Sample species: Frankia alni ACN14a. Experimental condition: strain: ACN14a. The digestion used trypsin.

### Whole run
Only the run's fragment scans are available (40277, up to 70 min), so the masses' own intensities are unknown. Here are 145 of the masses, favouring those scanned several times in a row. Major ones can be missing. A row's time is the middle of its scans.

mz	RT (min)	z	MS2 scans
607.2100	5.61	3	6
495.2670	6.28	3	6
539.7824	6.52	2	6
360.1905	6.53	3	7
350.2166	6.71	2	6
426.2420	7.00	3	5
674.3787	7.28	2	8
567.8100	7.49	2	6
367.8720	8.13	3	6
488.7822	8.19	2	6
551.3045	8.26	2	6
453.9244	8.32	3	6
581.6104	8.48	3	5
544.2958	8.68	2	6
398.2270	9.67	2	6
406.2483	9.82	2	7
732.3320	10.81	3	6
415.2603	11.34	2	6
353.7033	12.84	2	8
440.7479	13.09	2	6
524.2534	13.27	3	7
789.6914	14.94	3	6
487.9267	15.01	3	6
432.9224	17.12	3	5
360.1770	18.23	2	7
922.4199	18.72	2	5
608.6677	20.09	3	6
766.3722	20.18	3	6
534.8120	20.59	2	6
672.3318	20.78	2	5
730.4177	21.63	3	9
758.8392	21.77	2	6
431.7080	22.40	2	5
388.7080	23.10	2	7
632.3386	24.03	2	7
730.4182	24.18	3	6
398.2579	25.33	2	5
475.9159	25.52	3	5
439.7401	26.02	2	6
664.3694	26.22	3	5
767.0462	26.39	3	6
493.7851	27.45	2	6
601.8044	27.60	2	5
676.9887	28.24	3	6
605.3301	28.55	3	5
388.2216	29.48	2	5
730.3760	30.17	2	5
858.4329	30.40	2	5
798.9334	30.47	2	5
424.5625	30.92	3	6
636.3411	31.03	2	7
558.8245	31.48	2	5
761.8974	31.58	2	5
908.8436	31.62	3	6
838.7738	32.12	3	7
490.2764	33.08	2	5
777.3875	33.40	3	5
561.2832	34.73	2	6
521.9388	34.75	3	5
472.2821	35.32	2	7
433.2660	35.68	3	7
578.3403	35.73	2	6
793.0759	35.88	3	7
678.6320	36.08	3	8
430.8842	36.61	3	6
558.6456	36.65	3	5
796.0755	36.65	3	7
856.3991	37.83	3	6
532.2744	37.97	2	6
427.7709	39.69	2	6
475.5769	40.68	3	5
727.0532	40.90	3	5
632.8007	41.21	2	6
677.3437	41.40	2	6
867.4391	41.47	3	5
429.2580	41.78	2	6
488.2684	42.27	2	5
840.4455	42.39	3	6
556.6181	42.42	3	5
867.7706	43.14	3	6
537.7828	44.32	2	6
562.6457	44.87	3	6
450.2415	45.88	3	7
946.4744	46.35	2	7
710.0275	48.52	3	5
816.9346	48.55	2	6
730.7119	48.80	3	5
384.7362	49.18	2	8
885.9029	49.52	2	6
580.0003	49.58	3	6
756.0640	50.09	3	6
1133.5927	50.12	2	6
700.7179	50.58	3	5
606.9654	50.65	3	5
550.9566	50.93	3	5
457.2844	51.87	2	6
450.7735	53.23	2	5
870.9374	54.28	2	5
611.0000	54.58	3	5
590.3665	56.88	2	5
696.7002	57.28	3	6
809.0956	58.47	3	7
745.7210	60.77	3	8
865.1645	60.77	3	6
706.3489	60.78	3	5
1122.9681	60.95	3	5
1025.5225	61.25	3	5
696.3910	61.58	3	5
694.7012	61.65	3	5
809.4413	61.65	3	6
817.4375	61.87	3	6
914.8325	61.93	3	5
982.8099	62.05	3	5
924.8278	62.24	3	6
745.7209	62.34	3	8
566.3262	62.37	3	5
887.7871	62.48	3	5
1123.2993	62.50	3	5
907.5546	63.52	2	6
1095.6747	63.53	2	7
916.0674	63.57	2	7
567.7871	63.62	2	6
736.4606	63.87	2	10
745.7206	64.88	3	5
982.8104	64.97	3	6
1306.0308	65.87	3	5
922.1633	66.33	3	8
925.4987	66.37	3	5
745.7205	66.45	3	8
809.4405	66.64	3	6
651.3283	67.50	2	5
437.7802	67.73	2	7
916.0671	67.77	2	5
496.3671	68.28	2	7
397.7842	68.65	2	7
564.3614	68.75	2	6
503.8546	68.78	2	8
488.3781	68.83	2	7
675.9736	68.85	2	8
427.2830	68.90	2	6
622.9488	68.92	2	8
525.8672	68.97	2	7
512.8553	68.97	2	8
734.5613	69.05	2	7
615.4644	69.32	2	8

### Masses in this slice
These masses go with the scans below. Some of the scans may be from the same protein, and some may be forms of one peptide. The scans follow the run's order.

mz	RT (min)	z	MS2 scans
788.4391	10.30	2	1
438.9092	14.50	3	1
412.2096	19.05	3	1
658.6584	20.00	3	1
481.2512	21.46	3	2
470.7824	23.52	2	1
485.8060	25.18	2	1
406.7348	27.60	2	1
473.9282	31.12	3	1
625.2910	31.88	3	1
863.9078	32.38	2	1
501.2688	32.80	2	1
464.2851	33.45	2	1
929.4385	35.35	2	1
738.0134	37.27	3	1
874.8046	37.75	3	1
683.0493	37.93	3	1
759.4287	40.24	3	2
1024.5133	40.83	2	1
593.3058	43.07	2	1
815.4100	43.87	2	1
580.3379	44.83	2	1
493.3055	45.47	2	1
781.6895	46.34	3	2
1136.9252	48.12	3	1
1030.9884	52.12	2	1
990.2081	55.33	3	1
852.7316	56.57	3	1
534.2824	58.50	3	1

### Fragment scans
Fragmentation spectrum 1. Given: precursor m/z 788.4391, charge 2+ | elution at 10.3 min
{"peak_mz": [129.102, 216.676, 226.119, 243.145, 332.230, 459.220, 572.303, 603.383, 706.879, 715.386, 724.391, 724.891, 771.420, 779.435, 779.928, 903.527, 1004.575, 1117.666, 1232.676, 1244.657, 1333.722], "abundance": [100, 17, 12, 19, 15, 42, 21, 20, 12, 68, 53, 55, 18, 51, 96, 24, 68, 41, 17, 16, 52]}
Putative IDs: no reliable match

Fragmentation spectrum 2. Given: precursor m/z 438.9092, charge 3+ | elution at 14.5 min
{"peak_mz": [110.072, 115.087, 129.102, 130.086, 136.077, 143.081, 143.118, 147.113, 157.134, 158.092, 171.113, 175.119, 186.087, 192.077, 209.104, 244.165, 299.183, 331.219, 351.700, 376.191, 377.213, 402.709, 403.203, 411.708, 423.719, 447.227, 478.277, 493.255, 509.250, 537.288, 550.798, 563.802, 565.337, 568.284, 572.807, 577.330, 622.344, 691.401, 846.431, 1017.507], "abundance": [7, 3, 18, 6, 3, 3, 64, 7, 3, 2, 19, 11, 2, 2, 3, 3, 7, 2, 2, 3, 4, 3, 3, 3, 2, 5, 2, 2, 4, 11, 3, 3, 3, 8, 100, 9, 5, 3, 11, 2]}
Putative IDs:
- AVAARPGDTVTTR - 99%
Source protein: Low molecular weight antigen MTB12-like C-terminal domain-containing protein (FRAAL6489, Q0RBS2)
Identified fragments:
ion	m/z
y1+	175.119
y3+	377.213
y5+	577.330
y8+	846.431
y8++	423.719
y10++	537.288
y11++	572.807
y12++	622.344
b2+	171.113
y1-NH3+	158.092
y9-NH3++	493.255
y11-H2O++	563.802
b9-NH3++	411.708
a2+	143.118
AA-CO internal	115.087
AA internal	143.081
AAR internal	299.183

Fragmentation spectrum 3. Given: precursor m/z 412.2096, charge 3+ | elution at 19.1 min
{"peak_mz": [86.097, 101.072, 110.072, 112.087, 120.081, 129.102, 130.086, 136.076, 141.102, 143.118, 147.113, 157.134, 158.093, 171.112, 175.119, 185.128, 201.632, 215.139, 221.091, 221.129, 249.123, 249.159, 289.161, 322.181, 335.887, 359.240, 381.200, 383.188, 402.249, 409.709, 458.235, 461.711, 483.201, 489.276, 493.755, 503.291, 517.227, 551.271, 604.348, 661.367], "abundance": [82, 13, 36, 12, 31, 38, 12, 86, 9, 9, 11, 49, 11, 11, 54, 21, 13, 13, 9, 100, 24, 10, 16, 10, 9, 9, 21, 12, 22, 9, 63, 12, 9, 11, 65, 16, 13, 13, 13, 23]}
Putative IDs:
- TFAPTEADARR - 99%
Source protein: PASTA domain-containing protein (FRAAL6546, Q0RBL5)
Identified fragments:
ion	m/z
y1+	175.119
y3++	201.632
y7++	409.709
y8++	458.235
y9++	493.755
b2+	249.123
y1-NH3+	158.093
a2+	221.129
immonium R-NH3	112.087
immonium F	120.081

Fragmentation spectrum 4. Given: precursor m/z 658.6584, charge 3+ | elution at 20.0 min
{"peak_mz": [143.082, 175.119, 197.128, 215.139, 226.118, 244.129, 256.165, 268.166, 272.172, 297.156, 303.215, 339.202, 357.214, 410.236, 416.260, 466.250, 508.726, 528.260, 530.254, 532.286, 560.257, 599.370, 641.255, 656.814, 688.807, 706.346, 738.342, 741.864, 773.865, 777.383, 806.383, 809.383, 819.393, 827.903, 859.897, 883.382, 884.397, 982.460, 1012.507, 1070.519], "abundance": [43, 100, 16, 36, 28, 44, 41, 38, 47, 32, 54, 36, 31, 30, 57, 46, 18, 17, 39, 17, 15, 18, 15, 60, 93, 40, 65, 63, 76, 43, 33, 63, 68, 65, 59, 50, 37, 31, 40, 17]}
Putative IDs:
- AALTAAVGAEHVHTDAHM[Oxidation]R - 99%
Source protein: FAD-binding PCMH-type domain-containing protein (FRAAL2801, Q0RM07)
Identified fragments:
ion	m/z
y1+	175.119
y4+	530.254
y7+	883.382
y8+	982.460
y9++	560.257
y12++	688.807
y13++	738.342
y14++	773.865
y15++	809.383
y16++	859.897
b2+	143.082
b3+	256.165
b4+	357.214
y4-CH4SO+	466.250
y9-CH4SO++	528.260
y12-CH4SO++	656.814
y13-CH4SO++	706.346
y14-CH4SO++	741.864
y15-CH4SO++	777.383
y16-CH4SO++	827.903
b4-H2O+	339.202
b5-H2O+	410.236
LT-H2O internal	197.128
LT internal	215.139
TAA-H2O internal	226.118
TAA internal	244.129

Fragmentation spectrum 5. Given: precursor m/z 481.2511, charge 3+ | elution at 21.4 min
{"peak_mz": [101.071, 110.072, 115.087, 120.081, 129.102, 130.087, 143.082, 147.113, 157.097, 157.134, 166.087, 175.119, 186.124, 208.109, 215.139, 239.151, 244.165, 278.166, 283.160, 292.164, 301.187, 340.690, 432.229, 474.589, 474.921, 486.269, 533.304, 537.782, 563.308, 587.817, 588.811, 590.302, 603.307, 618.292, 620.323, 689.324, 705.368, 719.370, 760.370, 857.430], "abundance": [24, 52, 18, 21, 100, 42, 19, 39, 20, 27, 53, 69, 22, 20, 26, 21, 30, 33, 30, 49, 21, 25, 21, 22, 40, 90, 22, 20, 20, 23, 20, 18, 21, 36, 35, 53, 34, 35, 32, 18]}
Putative IDs:
- LRESPPAAGEMGPK at M+2 - 99%
Source protein: Effector-associated domain-containing protein (FRAAL4151, Q0RI78)
Identified fragments:
ion	m/z
y1+	147.113
y2+	244.165
y3+	301.187
y4+	432.229
y6+	618.292
y7+	689.324
y8+	760.370
b4+	486.269
b5++	292.164
b6++	340.690
y1-H2O+	129.102
y1-NH3+	130.087
b5-H2O++	283.160

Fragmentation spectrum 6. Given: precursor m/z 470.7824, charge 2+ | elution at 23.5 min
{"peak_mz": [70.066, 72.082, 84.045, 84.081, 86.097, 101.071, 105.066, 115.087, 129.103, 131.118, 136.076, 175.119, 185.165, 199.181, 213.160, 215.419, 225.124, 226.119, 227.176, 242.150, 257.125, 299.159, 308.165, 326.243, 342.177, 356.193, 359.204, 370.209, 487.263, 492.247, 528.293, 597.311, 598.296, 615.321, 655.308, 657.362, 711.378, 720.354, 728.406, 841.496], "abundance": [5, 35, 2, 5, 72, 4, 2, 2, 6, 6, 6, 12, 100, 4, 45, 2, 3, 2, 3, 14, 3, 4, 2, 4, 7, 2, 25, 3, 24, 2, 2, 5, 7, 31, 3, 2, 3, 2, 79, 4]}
Putative IDs:
- VILQQPSR - 99%
Source protein: Lipid transfer protein (FRAAL0409, Q0RTL4)
Identified fragments:
ion	m/z
y1+	175.119
y3+	359.204
y4+	487.263
y5+	615.321
y5++	308.165
y6+	728.406
y7+	841.496
b2+	213.160
b3+	326.243
y3-NH3+	342.177
y5-H2O+	597.311
y5-NH3+	598.296
y5-H2O++	299.159
y6-NH3+	711.378
y6-NH3++	356.193
a2+	185.165
IL-CO internal	199.181
QP internal	226.119
IL internal	227.176
LQ internal	242.150
QQ internal	257.125
LQQ internal	370.209
immonium P	70.066
immonium V	72.082
immonium Q-NH3	84.045
immonium L/I	86.097
immonium Q	101.071

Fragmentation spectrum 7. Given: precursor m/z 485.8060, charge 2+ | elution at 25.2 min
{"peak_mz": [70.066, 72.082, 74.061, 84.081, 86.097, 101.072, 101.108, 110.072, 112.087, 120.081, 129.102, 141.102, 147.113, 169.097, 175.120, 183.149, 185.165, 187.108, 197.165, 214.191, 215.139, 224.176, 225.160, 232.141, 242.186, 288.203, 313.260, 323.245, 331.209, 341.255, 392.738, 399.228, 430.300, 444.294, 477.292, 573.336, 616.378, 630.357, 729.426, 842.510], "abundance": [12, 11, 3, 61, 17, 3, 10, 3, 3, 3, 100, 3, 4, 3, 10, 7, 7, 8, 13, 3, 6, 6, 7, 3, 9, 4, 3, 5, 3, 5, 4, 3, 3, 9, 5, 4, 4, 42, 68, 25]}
Putative IDs:
- KLVGEIVGR - 99%
Source protein: FAD-binding PCMH-type domain-containing protein (FRAAL2801, Q0RM07)
Identified fragments:
ion	m/z
y1+	175.120
y2+	232.141
y3+	331.209
y4+	444.294
y5+	573.336
y6+	630.357
y7+	729.426
y8+	842.510
b2+	242.186
b3+	341.255
b2-H2O+	224.176
b2-NH3+	225.160
b3-H2O+	323.245
a1+	101.108
a2+	214.191
a3+	313.260
precursor-NH3++	477.292
LVGE internal	399.228
immonium V	72.082
immonium K-NH3	84.081
immonium L/I	86.097
immonium R-NH3	112.087

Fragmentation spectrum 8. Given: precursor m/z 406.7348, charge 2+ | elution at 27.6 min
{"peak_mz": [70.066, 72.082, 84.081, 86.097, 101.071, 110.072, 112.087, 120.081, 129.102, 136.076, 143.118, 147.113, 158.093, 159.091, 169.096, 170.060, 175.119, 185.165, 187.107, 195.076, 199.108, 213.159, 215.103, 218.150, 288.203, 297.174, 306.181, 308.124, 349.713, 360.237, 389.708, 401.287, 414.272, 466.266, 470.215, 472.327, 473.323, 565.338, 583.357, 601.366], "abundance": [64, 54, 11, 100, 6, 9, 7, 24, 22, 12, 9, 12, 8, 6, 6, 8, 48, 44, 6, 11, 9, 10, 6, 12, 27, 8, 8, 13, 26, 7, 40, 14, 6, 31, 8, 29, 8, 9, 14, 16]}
Putative IDs:
- NPEALIR - 99%
Source protein: Lipid transfer protein (FRAAL0409, Q0RTL4)
Identified fragments:
ion	m/z
y1+	175.119
y2+	288.203
y3+	401.287
y4+	472.327
y5+	601.366
y6++	349.713
y1-NH3+	158.093
y5-H2O+	583.357
b2-NH3+	195.076
immonium P	70.066
immonium L/I	86.097
immonium R-NH3	112.087

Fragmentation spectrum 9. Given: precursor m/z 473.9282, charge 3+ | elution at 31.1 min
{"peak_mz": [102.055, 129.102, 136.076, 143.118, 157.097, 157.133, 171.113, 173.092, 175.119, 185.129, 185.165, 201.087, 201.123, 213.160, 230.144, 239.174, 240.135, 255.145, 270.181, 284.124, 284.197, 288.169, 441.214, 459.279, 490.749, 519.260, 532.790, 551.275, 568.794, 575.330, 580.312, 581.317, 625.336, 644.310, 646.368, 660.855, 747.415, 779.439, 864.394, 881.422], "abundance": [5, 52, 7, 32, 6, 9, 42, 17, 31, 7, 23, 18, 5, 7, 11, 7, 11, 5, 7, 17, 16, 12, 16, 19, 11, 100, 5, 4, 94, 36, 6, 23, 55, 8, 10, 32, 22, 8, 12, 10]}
Putative IDs:
- VAIVGVGYSDAGRR - 99%
Source protein: Lipid transfer protein (FRAAL0409, Q0RTL4)
Identified fragments:
ion	m/z
y1+	175.119
y4+	459.279
y4++	230.144
y8+	881.422
y8++	441.214
y9++	490.749
y10++	519.260
y11++	568.794
y12++	625.336
y13++	660.855
b2+	171.113
b3+	284.197
y6-NH3+	644.310
y8-NH3+	864.394
a2+	143.118
VG-CO internal	129.102
VG internal	157.097
AI-CO internal	157.133
AI internal	185.129
IV-CO internal	185.165
IV internal	213.160
IVG internal	270.181
immonium Y	136.076

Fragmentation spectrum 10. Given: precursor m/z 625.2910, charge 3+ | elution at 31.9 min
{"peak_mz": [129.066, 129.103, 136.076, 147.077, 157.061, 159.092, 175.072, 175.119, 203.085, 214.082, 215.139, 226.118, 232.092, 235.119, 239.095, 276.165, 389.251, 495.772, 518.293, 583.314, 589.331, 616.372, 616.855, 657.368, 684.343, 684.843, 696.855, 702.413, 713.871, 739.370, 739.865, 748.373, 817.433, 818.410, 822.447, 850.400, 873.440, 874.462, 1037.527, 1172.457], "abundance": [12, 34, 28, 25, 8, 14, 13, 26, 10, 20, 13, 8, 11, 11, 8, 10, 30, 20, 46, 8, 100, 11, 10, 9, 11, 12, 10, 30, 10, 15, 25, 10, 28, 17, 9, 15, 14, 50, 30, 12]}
Putative IDs:
- SSGM[Oxidation]QSDKYGDIAEITR - 99%
Source protein: FAD-binding PCMH-type domain-containing protein (FRAAL2801, Q0RM07)
Identified fragments:
ion	m/z
y1+	175.119
y2+	276.165
y3+	389.251
y4+	518.293
y5+	589.331
y6+	702.413
y8+	874.462
y9+	1037.527
y10++	583.314
y12++	684.343
y13++	748.373
y15++	850.400
b2+	175.072
b3+	232.092
b11+	1172.457
y13-H2O++	739.370
y13-NH3++	739.865
b2-H2O+	157.061
b3-H2O+	214.082
a2+	147.077
IT internal	215.139
immonium Y	136.076
y12++ iso1	684.843

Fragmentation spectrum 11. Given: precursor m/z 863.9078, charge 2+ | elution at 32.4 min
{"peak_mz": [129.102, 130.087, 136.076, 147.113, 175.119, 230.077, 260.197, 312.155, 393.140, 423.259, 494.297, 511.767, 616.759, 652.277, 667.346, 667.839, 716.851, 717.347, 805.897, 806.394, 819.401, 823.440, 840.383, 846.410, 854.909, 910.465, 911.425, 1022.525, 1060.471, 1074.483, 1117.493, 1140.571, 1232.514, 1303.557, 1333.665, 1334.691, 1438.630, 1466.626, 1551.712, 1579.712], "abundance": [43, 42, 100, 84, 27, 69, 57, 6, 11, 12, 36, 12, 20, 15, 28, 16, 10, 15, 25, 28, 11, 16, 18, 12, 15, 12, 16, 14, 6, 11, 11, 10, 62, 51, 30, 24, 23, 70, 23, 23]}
Putative IDs: no reliable match

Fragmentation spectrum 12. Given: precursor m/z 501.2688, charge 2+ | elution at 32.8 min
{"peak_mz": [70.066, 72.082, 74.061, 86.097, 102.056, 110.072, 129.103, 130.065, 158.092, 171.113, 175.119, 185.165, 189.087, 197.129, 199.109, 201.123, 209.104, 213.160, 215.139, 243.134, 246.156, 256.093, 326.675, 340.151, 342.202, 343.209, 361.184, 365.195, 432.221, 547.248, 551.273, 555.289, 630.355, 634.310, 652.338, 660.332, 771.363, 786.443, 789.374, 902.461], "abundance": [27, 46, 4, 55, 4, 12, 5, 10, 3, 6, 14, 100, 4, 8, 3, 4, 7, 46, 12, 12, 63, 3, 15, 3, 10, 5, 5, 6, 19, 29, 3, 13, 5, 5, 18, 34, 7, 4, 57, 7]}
Putative IDs:
- VLEIDADAR - 99%
Source protein: FAD-binding PCMH-type domain-containing protein (FRAAL2801, Q0RM07)
Identified fragments:
ion	m/z
y1+	175.119
y2+	246.156
y3+	361.184
y4+	432.221
y5+	547.248
y6+	660.332
y7+	789.374
y8+	902.461
b2+	213.160
b3+	342.202
y1-NH3+	158.092
y7-H2O+	771.363
a2+	185.165
LE-CO internal	215.139
LE internal	243.134
immonium V	72.082
immonium L/I	86.097
immonium E	102.056
Probably mixed in: HAGVWTPTPPDRAP [z=3] - b2+ 209.104, y3+ 343.209, b4+ 365.195, b5+ 551.273, y5+ 555.289, y6+ 652.338

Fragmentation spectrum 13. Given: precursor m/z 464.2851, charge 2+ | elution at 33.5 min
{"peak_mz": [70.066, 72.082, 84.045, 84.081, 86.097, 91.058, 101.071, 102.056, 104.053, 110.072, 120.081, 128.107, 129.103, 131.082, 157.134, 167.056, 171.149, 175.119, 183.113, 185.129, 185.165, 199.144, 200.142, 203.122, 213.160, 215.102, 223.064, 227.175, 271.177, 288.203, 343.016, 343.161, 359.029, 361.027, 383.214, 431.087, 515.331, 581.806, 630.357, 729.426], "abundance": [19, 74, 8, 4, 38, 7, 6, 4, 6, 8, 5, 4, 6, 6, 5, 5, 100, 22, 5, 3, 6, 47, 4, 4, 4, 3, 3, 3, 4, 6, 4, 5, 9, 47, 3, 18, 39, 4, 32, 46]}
Putative IDs:
- VVVDGAVIR - 99%
Source protein: Low molecular weight antigen MTB12-like C-terminal domain-containing protein (FRAAL6489, Q0RBS2)
Identified fragments:
ion	m/z
y1+	175.119
y2+	288.203
y5+	515.331
y6+	630.357
y7+	729.426
b2+	199.144
y2-NH3+	271.177
a2+	171.149
VI-CO internal	185.165
VI internal	213.160
VD internal	215.102
VDGA internal	343.161
immonium V	72.082
immonium L/I	86.097

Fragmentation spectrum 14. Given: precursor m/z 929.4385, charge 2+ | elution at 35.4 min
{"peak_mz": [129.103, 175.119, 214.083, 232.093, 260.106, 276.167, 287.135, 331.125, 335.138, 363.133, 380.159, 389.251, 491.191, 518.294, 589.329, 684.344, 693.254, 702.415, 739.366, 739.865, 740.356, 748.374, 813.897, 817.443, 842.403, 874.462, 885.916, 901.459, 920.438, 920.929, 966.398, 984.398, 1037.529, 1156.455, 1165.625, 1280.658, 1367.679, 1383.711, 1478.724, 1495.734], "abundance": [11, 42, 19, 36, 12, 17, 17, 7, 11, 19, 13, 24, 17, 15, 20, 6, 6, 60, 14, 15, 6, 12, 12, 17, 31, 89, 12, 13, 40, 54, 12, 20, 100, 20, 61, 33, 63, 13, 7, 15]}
Against scan 10, this peptide measures about 15.99 Da lighter. The peaks in common include scan 10's y3+, y4+, y5+, y6+, y8+, y9+, y12++ and y13++. Moved by the same mass, divided by the ion's charge: that scan's b11+ to 1156.455, y15++ to 842.403.
Putative IDs:
- SSGMQSDKYGDIAEITR - 99%
Source protein: FAD-binding PCMH-type domain-containing protein (FRAAL2801, Q0RM07)
Identified fragments:
ion	m/z
y1+	175.119
y2+	276.167
y3+	389.251
y4+	518.294
y5+	589.329
y6+	702.415
y7+	817.443
y8+	874.462
y9+	1037.529
y10+	1165.625
y11+	1280.658
y12+	1367.679
y12++	684.344
y13+	1495.734
y13++	748.374
y14++	813.897
y15++	842.403
y16++	885.916
b3+	232.093
b4+	363.133
b5+	491.191
b7+	693.254
b9+	984.398
b11+	1156.455
y13-NH3+	1478.724
y13-H2O++	739.366
y13-NH3++	739.865
b3-H2O+	214.083
b9-H2O+	966.398
a4+	335.138
precursor-H2O++	920.438
precursor-NH3++	920.929
MQ internal	260.106
QSD internal	331.125

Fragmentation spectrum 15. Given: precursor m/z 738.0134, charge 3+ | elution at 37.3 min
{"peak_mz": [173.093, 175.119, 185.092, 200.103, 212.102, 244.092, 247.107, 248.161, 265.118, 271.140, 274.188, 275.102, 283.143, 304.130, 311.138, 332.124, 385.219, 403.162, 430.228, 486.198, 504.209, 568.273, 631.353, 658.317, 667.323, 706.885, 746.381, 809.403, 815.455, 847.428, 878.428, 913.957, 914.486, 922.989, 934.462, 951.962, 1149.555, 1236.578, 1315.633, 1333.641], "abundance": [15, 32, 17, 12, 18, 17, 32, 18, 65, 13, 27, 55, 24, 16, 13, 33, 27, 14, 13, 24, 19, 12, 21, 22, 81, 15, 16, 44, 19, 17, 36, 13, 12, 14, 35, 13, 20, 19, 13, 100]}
Putative IDs:
- EYGATADGLPSSQSTDFVHTK at M+1 - 90%
Source protein: PASTA domain-containing protein (FRAAL6546, Q0RBL5)
Identified fragments:
ion	m/z
y2+	248.161
y3+	385.219
y5+	631.353
y6+	746.381
y7+	847.428
y8+	934.462
y10+	1149.555
y11+	1236.578
y12+	1333.641
y12++	667.323
y12-H2O+	1315.633
y12-H2O++	658.317
b2-H2O+	275.102
b3-H2O+	332.124
b4-H2O+	403.162
b5-H2O+	504.209
a2+	265.118
AT internal	173.093
PS internal	185.092
ADG internal	244.092

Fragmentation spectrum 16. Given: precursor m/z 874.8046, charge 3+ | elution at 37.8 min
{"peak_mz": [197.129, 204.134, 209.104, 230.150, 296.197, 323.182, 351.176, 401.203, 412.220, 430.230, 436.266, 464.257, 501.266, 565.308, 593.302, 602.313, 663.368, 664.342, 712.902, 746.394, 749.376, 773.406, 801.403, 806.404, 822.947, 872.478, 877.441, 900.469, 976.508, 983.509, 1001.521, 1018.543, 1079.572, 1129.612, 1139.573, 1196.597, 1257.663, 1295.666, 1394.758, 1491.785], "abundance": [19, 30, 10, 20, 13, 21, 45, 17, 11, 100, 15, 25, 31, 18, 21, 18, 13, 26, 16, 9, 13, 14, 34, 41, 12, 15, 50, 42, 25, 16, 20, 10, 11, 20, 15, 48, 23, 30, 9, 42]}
Putative IDs: no confident match
Some peaks fit a peptide that may have been co-isolated: AAAHIEAHVTKPVVGYVAGFTAPEGK [z=3] - y2+ 204.134, b4+ 351.176, y4+ 430.230, y5+ 501.266, b6+ 593.302, y6+ 602.313, b7+ 664.342, b8+ 801.403, y8+ 806.404, y9+ 877.441, b9+ 900.469, y10+ 976.508, b10+ 1001.521, b11+ 1129.612, y11+ 1139.573, y12+ 1196.597, y13+ 1295.666, y15+ 1491.785

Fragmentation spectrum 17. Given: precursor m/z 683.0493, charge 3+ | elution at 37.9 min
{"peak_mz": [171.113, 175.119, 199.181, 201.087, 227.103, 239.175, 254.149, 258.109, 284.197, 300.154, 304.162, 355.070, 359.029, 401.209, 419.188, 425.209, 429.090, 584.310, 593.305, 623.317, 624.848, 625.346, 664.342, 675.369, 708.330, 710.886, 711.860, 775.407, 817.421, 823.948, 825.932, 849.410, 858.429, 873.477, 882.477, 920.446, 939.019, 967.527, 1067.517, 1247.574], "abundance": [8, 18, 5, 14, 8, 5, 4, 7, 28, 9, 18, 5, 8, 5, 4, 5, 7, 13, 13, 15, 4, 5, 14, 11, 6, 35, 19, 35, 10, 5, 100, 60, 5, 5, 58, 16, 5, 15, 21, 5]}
Putative IDs:
- LGIITEATVQVHRVPEER - 99%
Source protein: FAD-binding PCMH-type domain-containing protein (FRAAL2801, Q0RM07)
Identified fragments:
ion	m/z
y1+	175.119
y2+	304.162
y10++	624.848
y11++	675.369
y12++	710.886
y13++	775.407
y14++	825.932
y15++	882.477
y16++	939.019
y17++	967.527
b2+	171.113
b3+	284.197
y14-NH3++	817.421
y15-H2O++	873.477
EA internal	201.087
PE internal	227.103
y10++ iso1	625.346

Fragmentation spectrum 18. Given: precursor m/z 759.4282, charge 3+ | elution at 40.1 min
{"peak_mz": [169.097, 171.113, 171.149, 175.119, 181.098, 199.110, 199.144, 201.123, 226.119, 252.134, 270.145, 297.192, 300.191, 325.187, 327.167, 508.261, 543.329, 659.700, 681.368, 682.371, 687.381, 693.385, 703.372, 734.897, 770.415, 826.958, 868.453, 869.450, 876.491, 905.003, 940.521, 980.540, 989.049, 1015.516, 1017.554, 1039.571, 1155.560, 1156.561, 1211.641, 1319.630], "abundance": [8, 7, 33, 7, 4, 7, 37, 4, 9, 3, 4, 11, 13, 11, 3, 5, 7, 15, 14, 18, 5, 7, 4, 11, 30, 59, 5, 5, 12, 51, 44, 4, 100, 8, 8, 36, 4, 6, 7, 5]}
Putative IDs:
- VVTPAGVLATRPVPSQSTGPSVR - 99%
Source protein: FAD-binding PCMH-type domain-containing protein (FRAAL2801, Q0RM07)
Identified fragments:
ion	m/z
y1+	175.119
y7+	703.372
y10+	1015.516
y10++	508.261
y12+	1211.641
y14++	734.897
y15++	770.415
y16++	826.958
y17++	876.491
y18++	905.003
y19++	940.521
y20++	989.049
y20+++	659.700
y21++	1039.571
y21+++	693.385
b2+	199.144
b3+	300.191
y20-NH3++	980.540
a2+	171.149
PA internal	169.097
VT internal	201.123
PAG internal	226.119
TPA-H2O internal	252.134
TPA internal	270.145
PAGV internal	325.187
TPAG internal	327.167

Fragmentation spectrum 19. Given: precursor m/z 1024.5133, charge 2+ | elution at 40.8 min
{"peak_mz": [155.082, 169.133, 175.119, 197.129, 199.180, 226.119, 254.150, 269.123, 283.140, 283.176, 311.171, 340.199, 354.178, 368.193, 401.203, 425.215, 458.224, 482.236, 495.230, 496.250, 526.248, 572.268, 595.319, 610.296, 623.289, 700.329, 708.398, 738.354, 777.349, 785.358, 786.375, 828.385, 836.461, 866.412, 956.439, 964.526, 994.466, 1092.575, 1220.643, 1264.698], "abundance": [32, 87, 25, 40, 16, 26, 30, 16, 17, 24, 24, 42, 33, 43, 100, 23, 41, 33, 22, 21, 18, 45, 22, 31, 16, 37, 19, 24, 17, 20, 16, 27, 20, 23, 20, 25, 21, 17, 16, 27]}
Putative IDs:
- IIPGAGAGAGAGAGAGAGAGAGGGPVGE - 90%
Source protein: FAD-binding PCMH-type domain-containing protein (FRAAL2801, Q0RM07)
Identified fragments:
ion	m/z
y4+	401.203
y5+	458.224
y7+	572.268
y9+	700.329
y11+	828.385
y13+	956.439
b9+	708.398
b11+	836.461
b13+	964.526
b15+	1092.575
b17+	1220.643
a2+	199.180
PGA internal	226.119
GPV internal	254.150
GGGP internal	269.123
PGAG internal	283.140
GGPV internal	311.171
PGAGA internal	354.178

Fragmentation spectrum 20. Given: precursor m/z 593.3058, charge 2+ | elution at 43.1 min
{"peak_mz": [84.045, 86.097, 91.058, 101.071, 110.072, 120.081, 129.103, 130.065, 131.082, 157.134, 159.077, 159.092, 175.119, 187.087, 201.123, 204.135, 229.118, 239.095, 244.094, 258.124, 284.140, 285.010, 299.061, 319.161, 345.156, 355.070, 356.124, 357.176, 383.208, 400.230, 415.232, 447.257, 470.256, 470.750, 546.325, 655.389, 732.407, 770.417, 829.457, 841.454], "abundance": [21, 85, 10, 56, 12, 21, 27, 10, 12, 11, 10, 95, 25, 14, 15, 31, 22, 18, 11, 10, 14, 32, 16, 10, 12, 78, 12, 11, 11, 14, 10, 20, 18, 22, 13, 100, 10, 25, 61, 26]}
Putative IDs:
- SAWADPAQALR - 99%
Source protein: Acyl-CoA carboxylase subunit epsilon (FRAAL1211, Q0RRE7)
Identified fragments:
ion	m/z
y1+	175.119
y6+	655.389
y7+	770.417
y8+	841.454
b2+	159.077
b3+	345.156
a2+	131.082
immonium Q-NH3	84.045
immonium L/I	86.097
immonium Q	101.071
immonium W	159.092

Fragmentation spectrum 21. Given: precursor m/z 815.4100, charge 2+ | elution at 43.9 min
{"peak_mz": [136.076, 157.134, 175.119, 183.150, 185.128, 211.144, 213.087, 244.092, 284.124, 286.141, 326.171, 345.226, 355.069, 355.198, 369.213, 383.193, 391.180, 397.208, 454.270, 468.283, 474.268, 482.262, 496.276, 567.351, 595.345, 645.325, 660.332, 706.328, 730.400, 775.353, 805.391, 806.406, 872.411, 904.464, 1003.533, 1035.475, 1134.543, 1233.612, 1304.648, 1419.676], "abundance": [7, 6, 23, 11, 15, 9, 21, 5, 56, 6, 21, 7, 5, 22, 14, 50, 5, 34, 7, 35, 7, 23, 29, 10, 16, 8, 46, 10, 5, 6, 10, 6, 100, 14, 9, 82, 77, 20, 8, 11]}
Putative IDs:
- LPDAVVYPDGEEAVR - 99%
Source protein: FAD-binding PCMH-type domain-containing protein (FRAAL2801, Q0RM07)
Identified fragments:
ion	m/z
y1+	175.119
y3+	345.226
y4+	474.268
y6+	660.332
y7+	775.353
y8+	872.411
y9+	1035.475
y10+	1134.543
y11+	1233.612
y12+	1304.648
y13+	1419.676
b2+	211.144
b3+	326.171
b4+	397.208
b5+	496.276
b6+	595.345
a2+	183.150
a4+	369.213
a5+	468.283
a6+	567.351
precursor-H2O++	806.406
PD internal	213.087
PDA internal	284.124
DAV internal	286.141
PDAV internal	383.193
PDAVV internal	482.262
PDAVVY internal	645.325
immonium Y	136.076

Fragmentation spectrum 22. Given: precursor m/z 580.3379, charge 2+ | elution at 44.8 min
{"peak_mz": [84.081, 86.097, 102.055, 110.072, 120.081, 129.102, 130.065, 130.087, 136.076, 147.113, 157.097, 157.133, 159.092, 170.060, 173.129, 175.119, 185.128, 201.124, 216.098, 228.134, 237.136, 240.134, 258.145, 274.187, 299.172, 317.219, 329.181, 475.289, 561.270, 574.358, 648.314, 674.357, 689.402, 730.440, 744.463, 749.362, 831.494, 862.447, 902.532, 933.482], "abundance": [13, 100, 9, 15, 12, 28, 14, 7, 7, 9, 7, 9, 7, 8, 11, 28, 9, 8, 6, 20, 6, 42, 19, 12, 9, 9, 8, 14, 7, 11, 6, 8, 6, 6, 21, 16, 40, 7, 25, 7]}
Putative IDs:
- GSLASGLVSAGLK - 99%
Source protein: FAD-binding PCMH-type domain-containing protein (FRAAL2801, Q0RM07)
Identified fragments:
ion	m/z
y1+	147.113
y3+	317.219
y5+	475.289
y6+	574.358
y8+	744.463
y9+	831.494
y10+	902.532
b3+	258.145
b4+	329.181
y1-H2O+	129.102
y1-NH3+	130.087
b3-H2O+	240.134
LA-CO internal	157.133
SL-CO internal	173.129
LA internal	185.128
SL internal	201.124
ASG internal	216.098
immonium K-NH3	84.081
immonium L/I	86.097

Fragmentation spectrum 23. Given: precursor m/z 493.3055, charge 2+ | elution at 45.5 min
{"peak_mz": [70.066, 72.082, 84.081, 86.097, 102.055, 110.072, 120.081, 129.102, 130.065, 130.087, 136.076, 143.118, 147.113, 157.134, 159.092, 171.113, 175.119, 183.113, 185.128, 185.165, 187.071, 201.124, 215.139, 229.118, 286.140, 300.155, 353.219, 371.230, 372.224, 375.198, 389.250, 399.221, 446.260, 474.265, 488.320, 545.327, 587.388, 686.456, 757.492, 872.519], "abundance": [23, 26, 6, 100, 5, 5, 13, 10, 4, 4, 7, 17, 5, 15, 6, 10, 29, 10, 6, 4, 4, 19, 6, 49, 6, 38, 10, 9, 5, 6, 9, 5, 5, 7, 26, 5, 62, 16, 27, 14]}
Putative IDs:
- LDAVVVTLR - 99%
Source protein: Effector-associated domain-containing protein (FRAAL4151, Q0RI78)
Identified fragments:
ion	m/z
y1+	175.119
y3+	389.250
y4+	488.320
y5+	587.388
y6+	686.456
y7+	757.492
y8+	872.519
b2+	229.118
b3+	300.155
b4+	399.221
y3-NH3+	372.224
a2+	201.124
a4+	371.230
AV-CO internal	143.118
AV internal	171.113
DA internal	187.071
TL internal	215.139
DAV internal	286.140
immonium V	72.082
immonium L/I	86.097

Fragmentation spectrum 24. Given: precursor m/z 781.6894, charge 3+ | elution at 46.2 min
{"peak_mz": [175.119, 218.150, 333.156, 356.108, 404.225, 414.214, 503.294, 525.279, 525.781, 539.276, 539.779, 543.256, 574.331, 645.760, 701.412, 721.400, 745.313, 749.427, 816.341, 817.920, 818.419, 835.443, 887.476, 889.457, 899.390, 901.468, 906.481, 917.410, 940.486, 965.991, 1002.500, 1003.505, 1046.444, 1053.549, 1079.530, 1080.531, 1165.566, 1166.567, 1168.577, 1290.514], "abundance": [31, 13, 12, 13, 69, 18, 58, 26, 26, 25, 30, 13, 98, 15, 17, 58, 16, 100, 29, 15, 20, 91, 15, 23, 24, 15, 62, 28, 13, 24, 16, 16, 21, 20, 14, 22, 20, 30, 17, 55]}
Putative IDs:
- YLHESDATEEDFANFAVTQR - 99%
Source protein: Lipid transfer protein (FRAAL0409, Q0RTL4)
Identified fragments:
ion	m/z
y1+	175.119
y3+	404.225
y4+	503.294
y5+	574.331
y6+	721.400
y7+	835.443
y8+	906.481
y9+	1053.549
y10+	1168.577
b3+	414.214
b4+	543.256
b6+	745.313
b9+	1046.444
b11+	1290.514
b11++	645.760
y7-NH3+	818.419
y8-NH3+	889.457
b8-H2O+	899.390
FAN internal	333.156

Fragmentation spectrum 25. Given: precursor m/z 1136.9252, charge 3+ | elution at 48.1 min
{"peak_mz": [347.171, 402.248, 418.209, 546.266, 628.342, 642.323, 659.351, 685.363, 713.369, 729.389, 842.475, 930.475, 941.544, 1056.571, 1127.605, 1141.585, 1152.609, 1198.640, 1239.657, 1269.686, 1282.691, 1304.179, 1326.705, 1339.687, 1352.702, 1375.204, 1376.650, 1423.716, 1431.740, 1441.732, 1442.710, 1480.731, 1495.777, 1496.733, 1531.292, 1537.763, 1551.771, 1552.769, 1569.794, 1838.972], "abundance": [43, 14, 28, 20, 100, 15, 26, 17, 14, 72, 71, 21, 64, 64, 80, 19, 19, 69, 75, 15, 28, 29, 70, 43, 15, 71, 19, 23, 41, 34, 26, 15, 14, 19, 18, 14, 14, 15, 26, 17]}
Putative IDs:
- FAQAQLAAEPVRPTSATVQDGAAADVLTPEQVR at M+1 - 99%
Source protein: Effector-associated domain-containing protein (FRAAL4151, Q0RI78)
Identified fragments:
ion	m/z
y3+	402.248
y5+	628.342
y6+	729.389
y7+	842.475
y8+	941.544
y9+	1056.571
y10+	1127.605
y11+	1198.640
y12+	1269.686
y13+	1326.705
y14+	1441.732
y15+	1569.794
y22++	1141.585
y24++	1239.657
y25++	1304.179
y26++	1339.687
y27++	1375.204
y28++	1431.740
y29++	1495.777
y30++	1531.292
b3+	347.171
b4+	418.209
b5+	546.266
b6+	659.351
b9+	930.475
b12+	1282.691
b18+	1838.972
y14-H2O+	1423.716
y15-H2O+	1551.771
y15-NH3+	1552.769
b6-NH3+	642.323
b7-NH3+	713.369

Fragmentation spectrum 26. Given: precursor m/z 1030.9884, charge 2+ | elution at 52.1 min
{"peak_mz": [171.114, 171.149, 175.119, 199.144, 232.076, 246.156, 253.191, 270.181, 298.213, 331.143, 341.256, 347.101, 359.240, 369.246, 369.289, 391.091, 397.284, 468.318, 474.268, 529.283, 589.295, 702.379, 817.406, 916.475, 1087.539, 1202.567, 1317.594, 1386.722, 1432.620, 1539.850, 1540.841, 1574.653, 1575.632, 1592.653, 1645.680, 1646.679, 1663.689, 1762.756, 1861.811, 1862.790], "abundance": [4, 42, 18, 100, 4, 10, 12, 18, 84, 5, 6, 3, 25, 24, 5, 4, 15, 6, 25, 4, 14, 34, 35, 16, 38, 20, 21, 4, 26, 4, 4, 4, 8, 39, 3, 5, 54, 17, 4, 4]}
Putative IDs: no reliable match

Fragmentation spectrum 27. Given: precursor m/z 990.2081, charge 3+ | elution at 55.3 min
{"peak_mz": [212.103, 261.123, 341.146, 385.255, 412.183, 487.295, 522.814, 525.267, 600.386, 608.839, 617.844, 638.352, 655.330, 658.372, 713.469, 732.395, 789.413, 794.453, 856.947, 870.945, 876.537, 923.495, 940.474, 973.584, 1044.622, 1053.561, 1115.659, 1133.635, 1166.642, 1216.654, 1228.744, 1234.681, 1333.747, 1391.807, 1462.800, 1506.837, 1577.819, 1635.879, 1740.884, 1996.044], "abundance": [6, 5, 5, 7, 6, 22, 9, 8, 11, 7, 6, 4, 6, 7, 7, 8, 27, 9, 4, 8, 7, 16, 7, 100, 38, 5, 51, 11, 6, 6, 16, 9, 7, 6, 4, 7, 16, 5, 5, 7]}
Putative IDs:
- NPEALIREPLTVEDYLAAPYISKPLR - 98%
Source protein: Lipid transfer protein (FRAAL0409, Q0RTL4)
Identified fragments:
ion	m/z
y3+	385.255
y5+	600.386
y6+	713.469
y7+	876.537
y8+	973.584
y8++	487.295
y9+	1044.622
y9++	522.814
y10+	1115.659
y11+	1228.744
y12+	1391.807
y13+	1506.837
y14+	1635.879
b2+	212.103
b3+	341.146
b4+	412.183
b5+	525.267
b6+	638.352
b7+	794.453
b8+	923.495
b10+	1133.635
b11+	1234.681
b11++	617.844
b12+	1333.747
b13+	1462.800
b14+	1577.819
b14++	789.413
b15+	1740.884
b15++	870.945
b18+	1996.044
b11-H2O++	608.839
b12-H2O++	658.372
PY internal	261.123
PLTVED internal	655.330

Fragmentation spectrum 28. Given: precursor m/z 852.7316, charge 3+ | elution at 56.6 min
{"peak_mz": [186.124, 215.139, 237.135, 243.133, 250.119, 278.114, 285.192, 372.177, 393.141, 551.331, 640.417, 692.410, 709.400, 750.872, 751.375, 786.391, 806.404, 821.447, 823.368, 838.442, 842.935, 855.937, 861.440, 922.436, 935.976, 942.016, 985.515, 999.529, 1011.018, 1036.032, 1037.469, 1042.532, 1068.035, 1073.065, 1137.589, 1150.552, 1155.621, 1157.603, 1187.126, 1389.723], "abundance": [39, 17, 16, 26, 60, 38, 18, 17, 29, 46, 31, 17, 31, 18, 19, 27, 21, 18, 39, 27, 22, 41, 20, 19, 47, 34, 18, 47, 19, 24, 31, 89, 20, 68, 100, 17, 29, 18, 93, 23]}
Putative IDs:
- NYDLEQMC[Carbamidomethyl]LSFIGFEGTPAHVK - 90%
Source protein: FAD-binding PCMH-type domain-containing protein (FRAAL2801, Q0RM07)
Identified fragments:
ion	m/z
y5+	551.331
y7+	709.400
y8+	838.442
y9+	985.515
y10+	1042.532
y11+	1155.621
y13+	1389.723
b2+	278.114
b3+	393.141
a2+	250.119

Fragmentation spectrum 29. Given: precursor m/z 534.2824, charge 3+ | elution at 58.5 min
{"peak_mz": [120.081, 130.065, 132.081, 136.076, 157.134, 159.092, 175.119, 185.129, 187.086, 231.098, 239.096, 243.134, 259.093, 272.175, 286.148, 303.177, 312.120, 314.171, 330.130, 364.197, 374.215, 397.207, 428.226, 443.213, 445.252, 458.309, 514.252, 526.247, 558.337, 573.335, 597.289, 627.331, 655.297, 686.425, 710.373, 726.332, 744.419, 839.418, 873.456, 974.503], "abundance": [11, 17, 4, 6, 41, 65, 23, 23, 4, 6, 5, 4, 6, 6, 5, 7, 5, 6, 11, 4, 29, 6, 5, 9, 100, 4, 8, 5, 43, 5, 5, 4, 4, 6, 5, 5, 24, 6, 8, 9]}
Putative IDs:
- ALEEALTEWLAAQR - 99%
Source protein: Effector-associated domain-containing protein (FRAAL4151, Q0RI78)
Identified fragments:
ion	m/z
y1+	175.119
y2+	303.177
y3+	374.215
y4+	445.252
y5+	558.337
y6+	744.419
y7+	873.456
y8+	974.503
b2+	185.129
b3+	314.171
b4+	443.213
b5+	514.252
b6+	627.331
y2-NH3+	286.148
y4-NH3+	428.226
y6-NH3++	364.197
b7-H2O+	710.373
b8-H2O+	839.418
a2+	157.134
TE internal	231.098
LE internal	243.134
EE internal	259.093
EEA-H2O internal	312.120
EEA internal	330.130
immonium W	159.092

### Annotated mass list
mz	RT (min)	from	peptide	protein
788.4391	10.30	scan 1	unknown	-
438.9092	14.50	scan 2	AVAARPGDTVTTR	Low molecular weight antigen MTB12-like C-terminal domain-containing protein (Q0RBS2)
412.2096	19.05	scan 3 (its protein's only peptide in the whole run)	TFAPTEADARR	PASTA domain-containing protein (Q0RBL5) (rests on one peptide)
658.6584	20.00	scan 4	AALTAAVGAEHVHTDAHM[Oxidation]R	FAD-binding PCMH-type domain-containing protein (Q0RM07)
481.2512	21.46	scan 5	LRESPPAAGEMGPK at M+2	Effector-associated domain-containing protein (Q0RI78)
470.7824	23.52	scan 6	VILQQPSR	Lipid transfer protein (Q0RTL4)
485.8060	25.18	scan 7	KLVGEIVGR	FAD-binding PCMH-type domain-containing protein (Q0RM07)
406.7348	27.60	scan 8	NPEALIR	Lipid transfer protein (Q0RTL4)
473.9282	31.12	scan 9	VAIVGVGYSDAGRR	Lipid transfer protein (Q0RTL4)
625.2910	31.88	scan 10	SSGM[Oxidation]QSDKYGDIAEITR	FAD-binding PCMH-type domain-containing protein (Q0RM07)
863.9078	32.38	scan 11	unknown	-
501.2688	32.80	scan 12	VLEIDADAR	FAD-binding PCMH-type domain-containing protein (Q0RM07)
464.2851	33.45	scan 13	VVVDGAVIR	Low molecular weight antigen MTB12-like C-terminal domain-containing protein (Q0RBS2)
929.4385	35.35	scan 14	SSGMQSDKYGDIAEITR	FAD-binding PCMH-type domain-containing protein (Q0RM07)
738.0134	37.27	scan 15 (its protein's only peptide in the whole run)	EYGATADGLPSSQSTDFVHTK at M+1	PASTA domain-containing protein (Q0RBL5) (rests on one peptide)
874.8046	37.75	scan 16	unknown	-
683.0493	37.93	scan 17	LGIITEATVQVHRVPEER	FAD-binding PCMH-type domain-containing protein (Q0RM07)
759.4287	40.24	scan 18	VVTPAGVLATRPVPSQSTGPSVR	FAD-binding PCMH-type domain-containing protein (Q0RM07)
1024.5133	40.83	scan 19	IIPGAGAGAGAGAGAGAGAGAGGGPVGE	FAD-binding PCMH-type domain-containing protein (Q0RM07)
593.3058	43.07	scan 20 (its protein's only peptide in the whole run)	SAWADPAQALR	Acyl-CoA carboxylase subunit epsilon (Q0RRE7) (rests on one peptide)
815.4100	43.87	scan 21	LPDAVVYPDGEEAVR	FAD-binding PCMH-type domain-containing protein (Q0RM07)
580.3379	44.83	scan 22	GSLASGLVSAGLK	FAD-binding PCMH-type domain-containing protein (Q0RM07)
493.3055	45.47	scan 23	LDAVVVTLR	Effector-associated domain-containing protein (Q0RI78)
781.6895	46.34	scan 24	YLHESDATEEDFANFAVTQR	Lipid transfer protein (Q0RTL4)
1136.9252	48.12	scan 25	FAQAQLAAEPVRPTSATVQDGAAADVLTPEQVR at M+1	Effector-associated domain-containing protein (Q0RI78)
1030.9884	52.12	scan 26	unknown	-
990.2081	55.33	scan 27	NPEALIREPLTVEDYLAAPYISKPLR	Lipid transfer protein (Q0RTL4)
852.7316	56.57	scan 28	NYDLEQMC[Carbamidomethyl]LSFIGFEGTPAHVK	FAD-binding PCMH-type domain-containing protein (Q0RM07)
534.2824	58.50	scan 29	ALEEALTEWLAAQR	Effector-associated domain-containing protein (Q0RI78)

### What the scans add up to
- Scans 2 and 13: 2 peptides of Low molecular weight antigen MTB12-like C-terminal domain-containing protein (FRAAL6489, Q0RBS2). These scans cover residues 101-113 and 199-207 of its 360 residues.
- Scans 3 and 15: 2 peptides of PASTA domain-containing protein (FRAAL6546, Q0RBL5). These scans cover residues 397-407 and 464-484 of its 912 residues.
- Scans 4, 7, 10, 12, 14, 17, 18, 19, 21, 22 and 28: 10 peptides of FAD-binding PCMH-type domain-containing protein (FRAAL2801, Q0RM07). These scans cover residues 79-97, 120-134, 181-189, 233-249, 253-275, 285-302, 350-362, 370-391, 395-403 and 568-595 of its 595 residues.
- Scans 5, 23, 25 and 29: 4 peptides of Effector-associated domain-containing protein (FRAAL4151, Q0RI78). These scans cover residues 35-57, 66-79 and 123-155 of its 233 residues.
- Scans 6, 8, 9, 24 and 27: 5 peptides of Lipid transfer protein (FRAAL0409, Q0RTL4). These scans cover residues 6-19, 104-111, 147-166 and 172-197 of its 375 residues.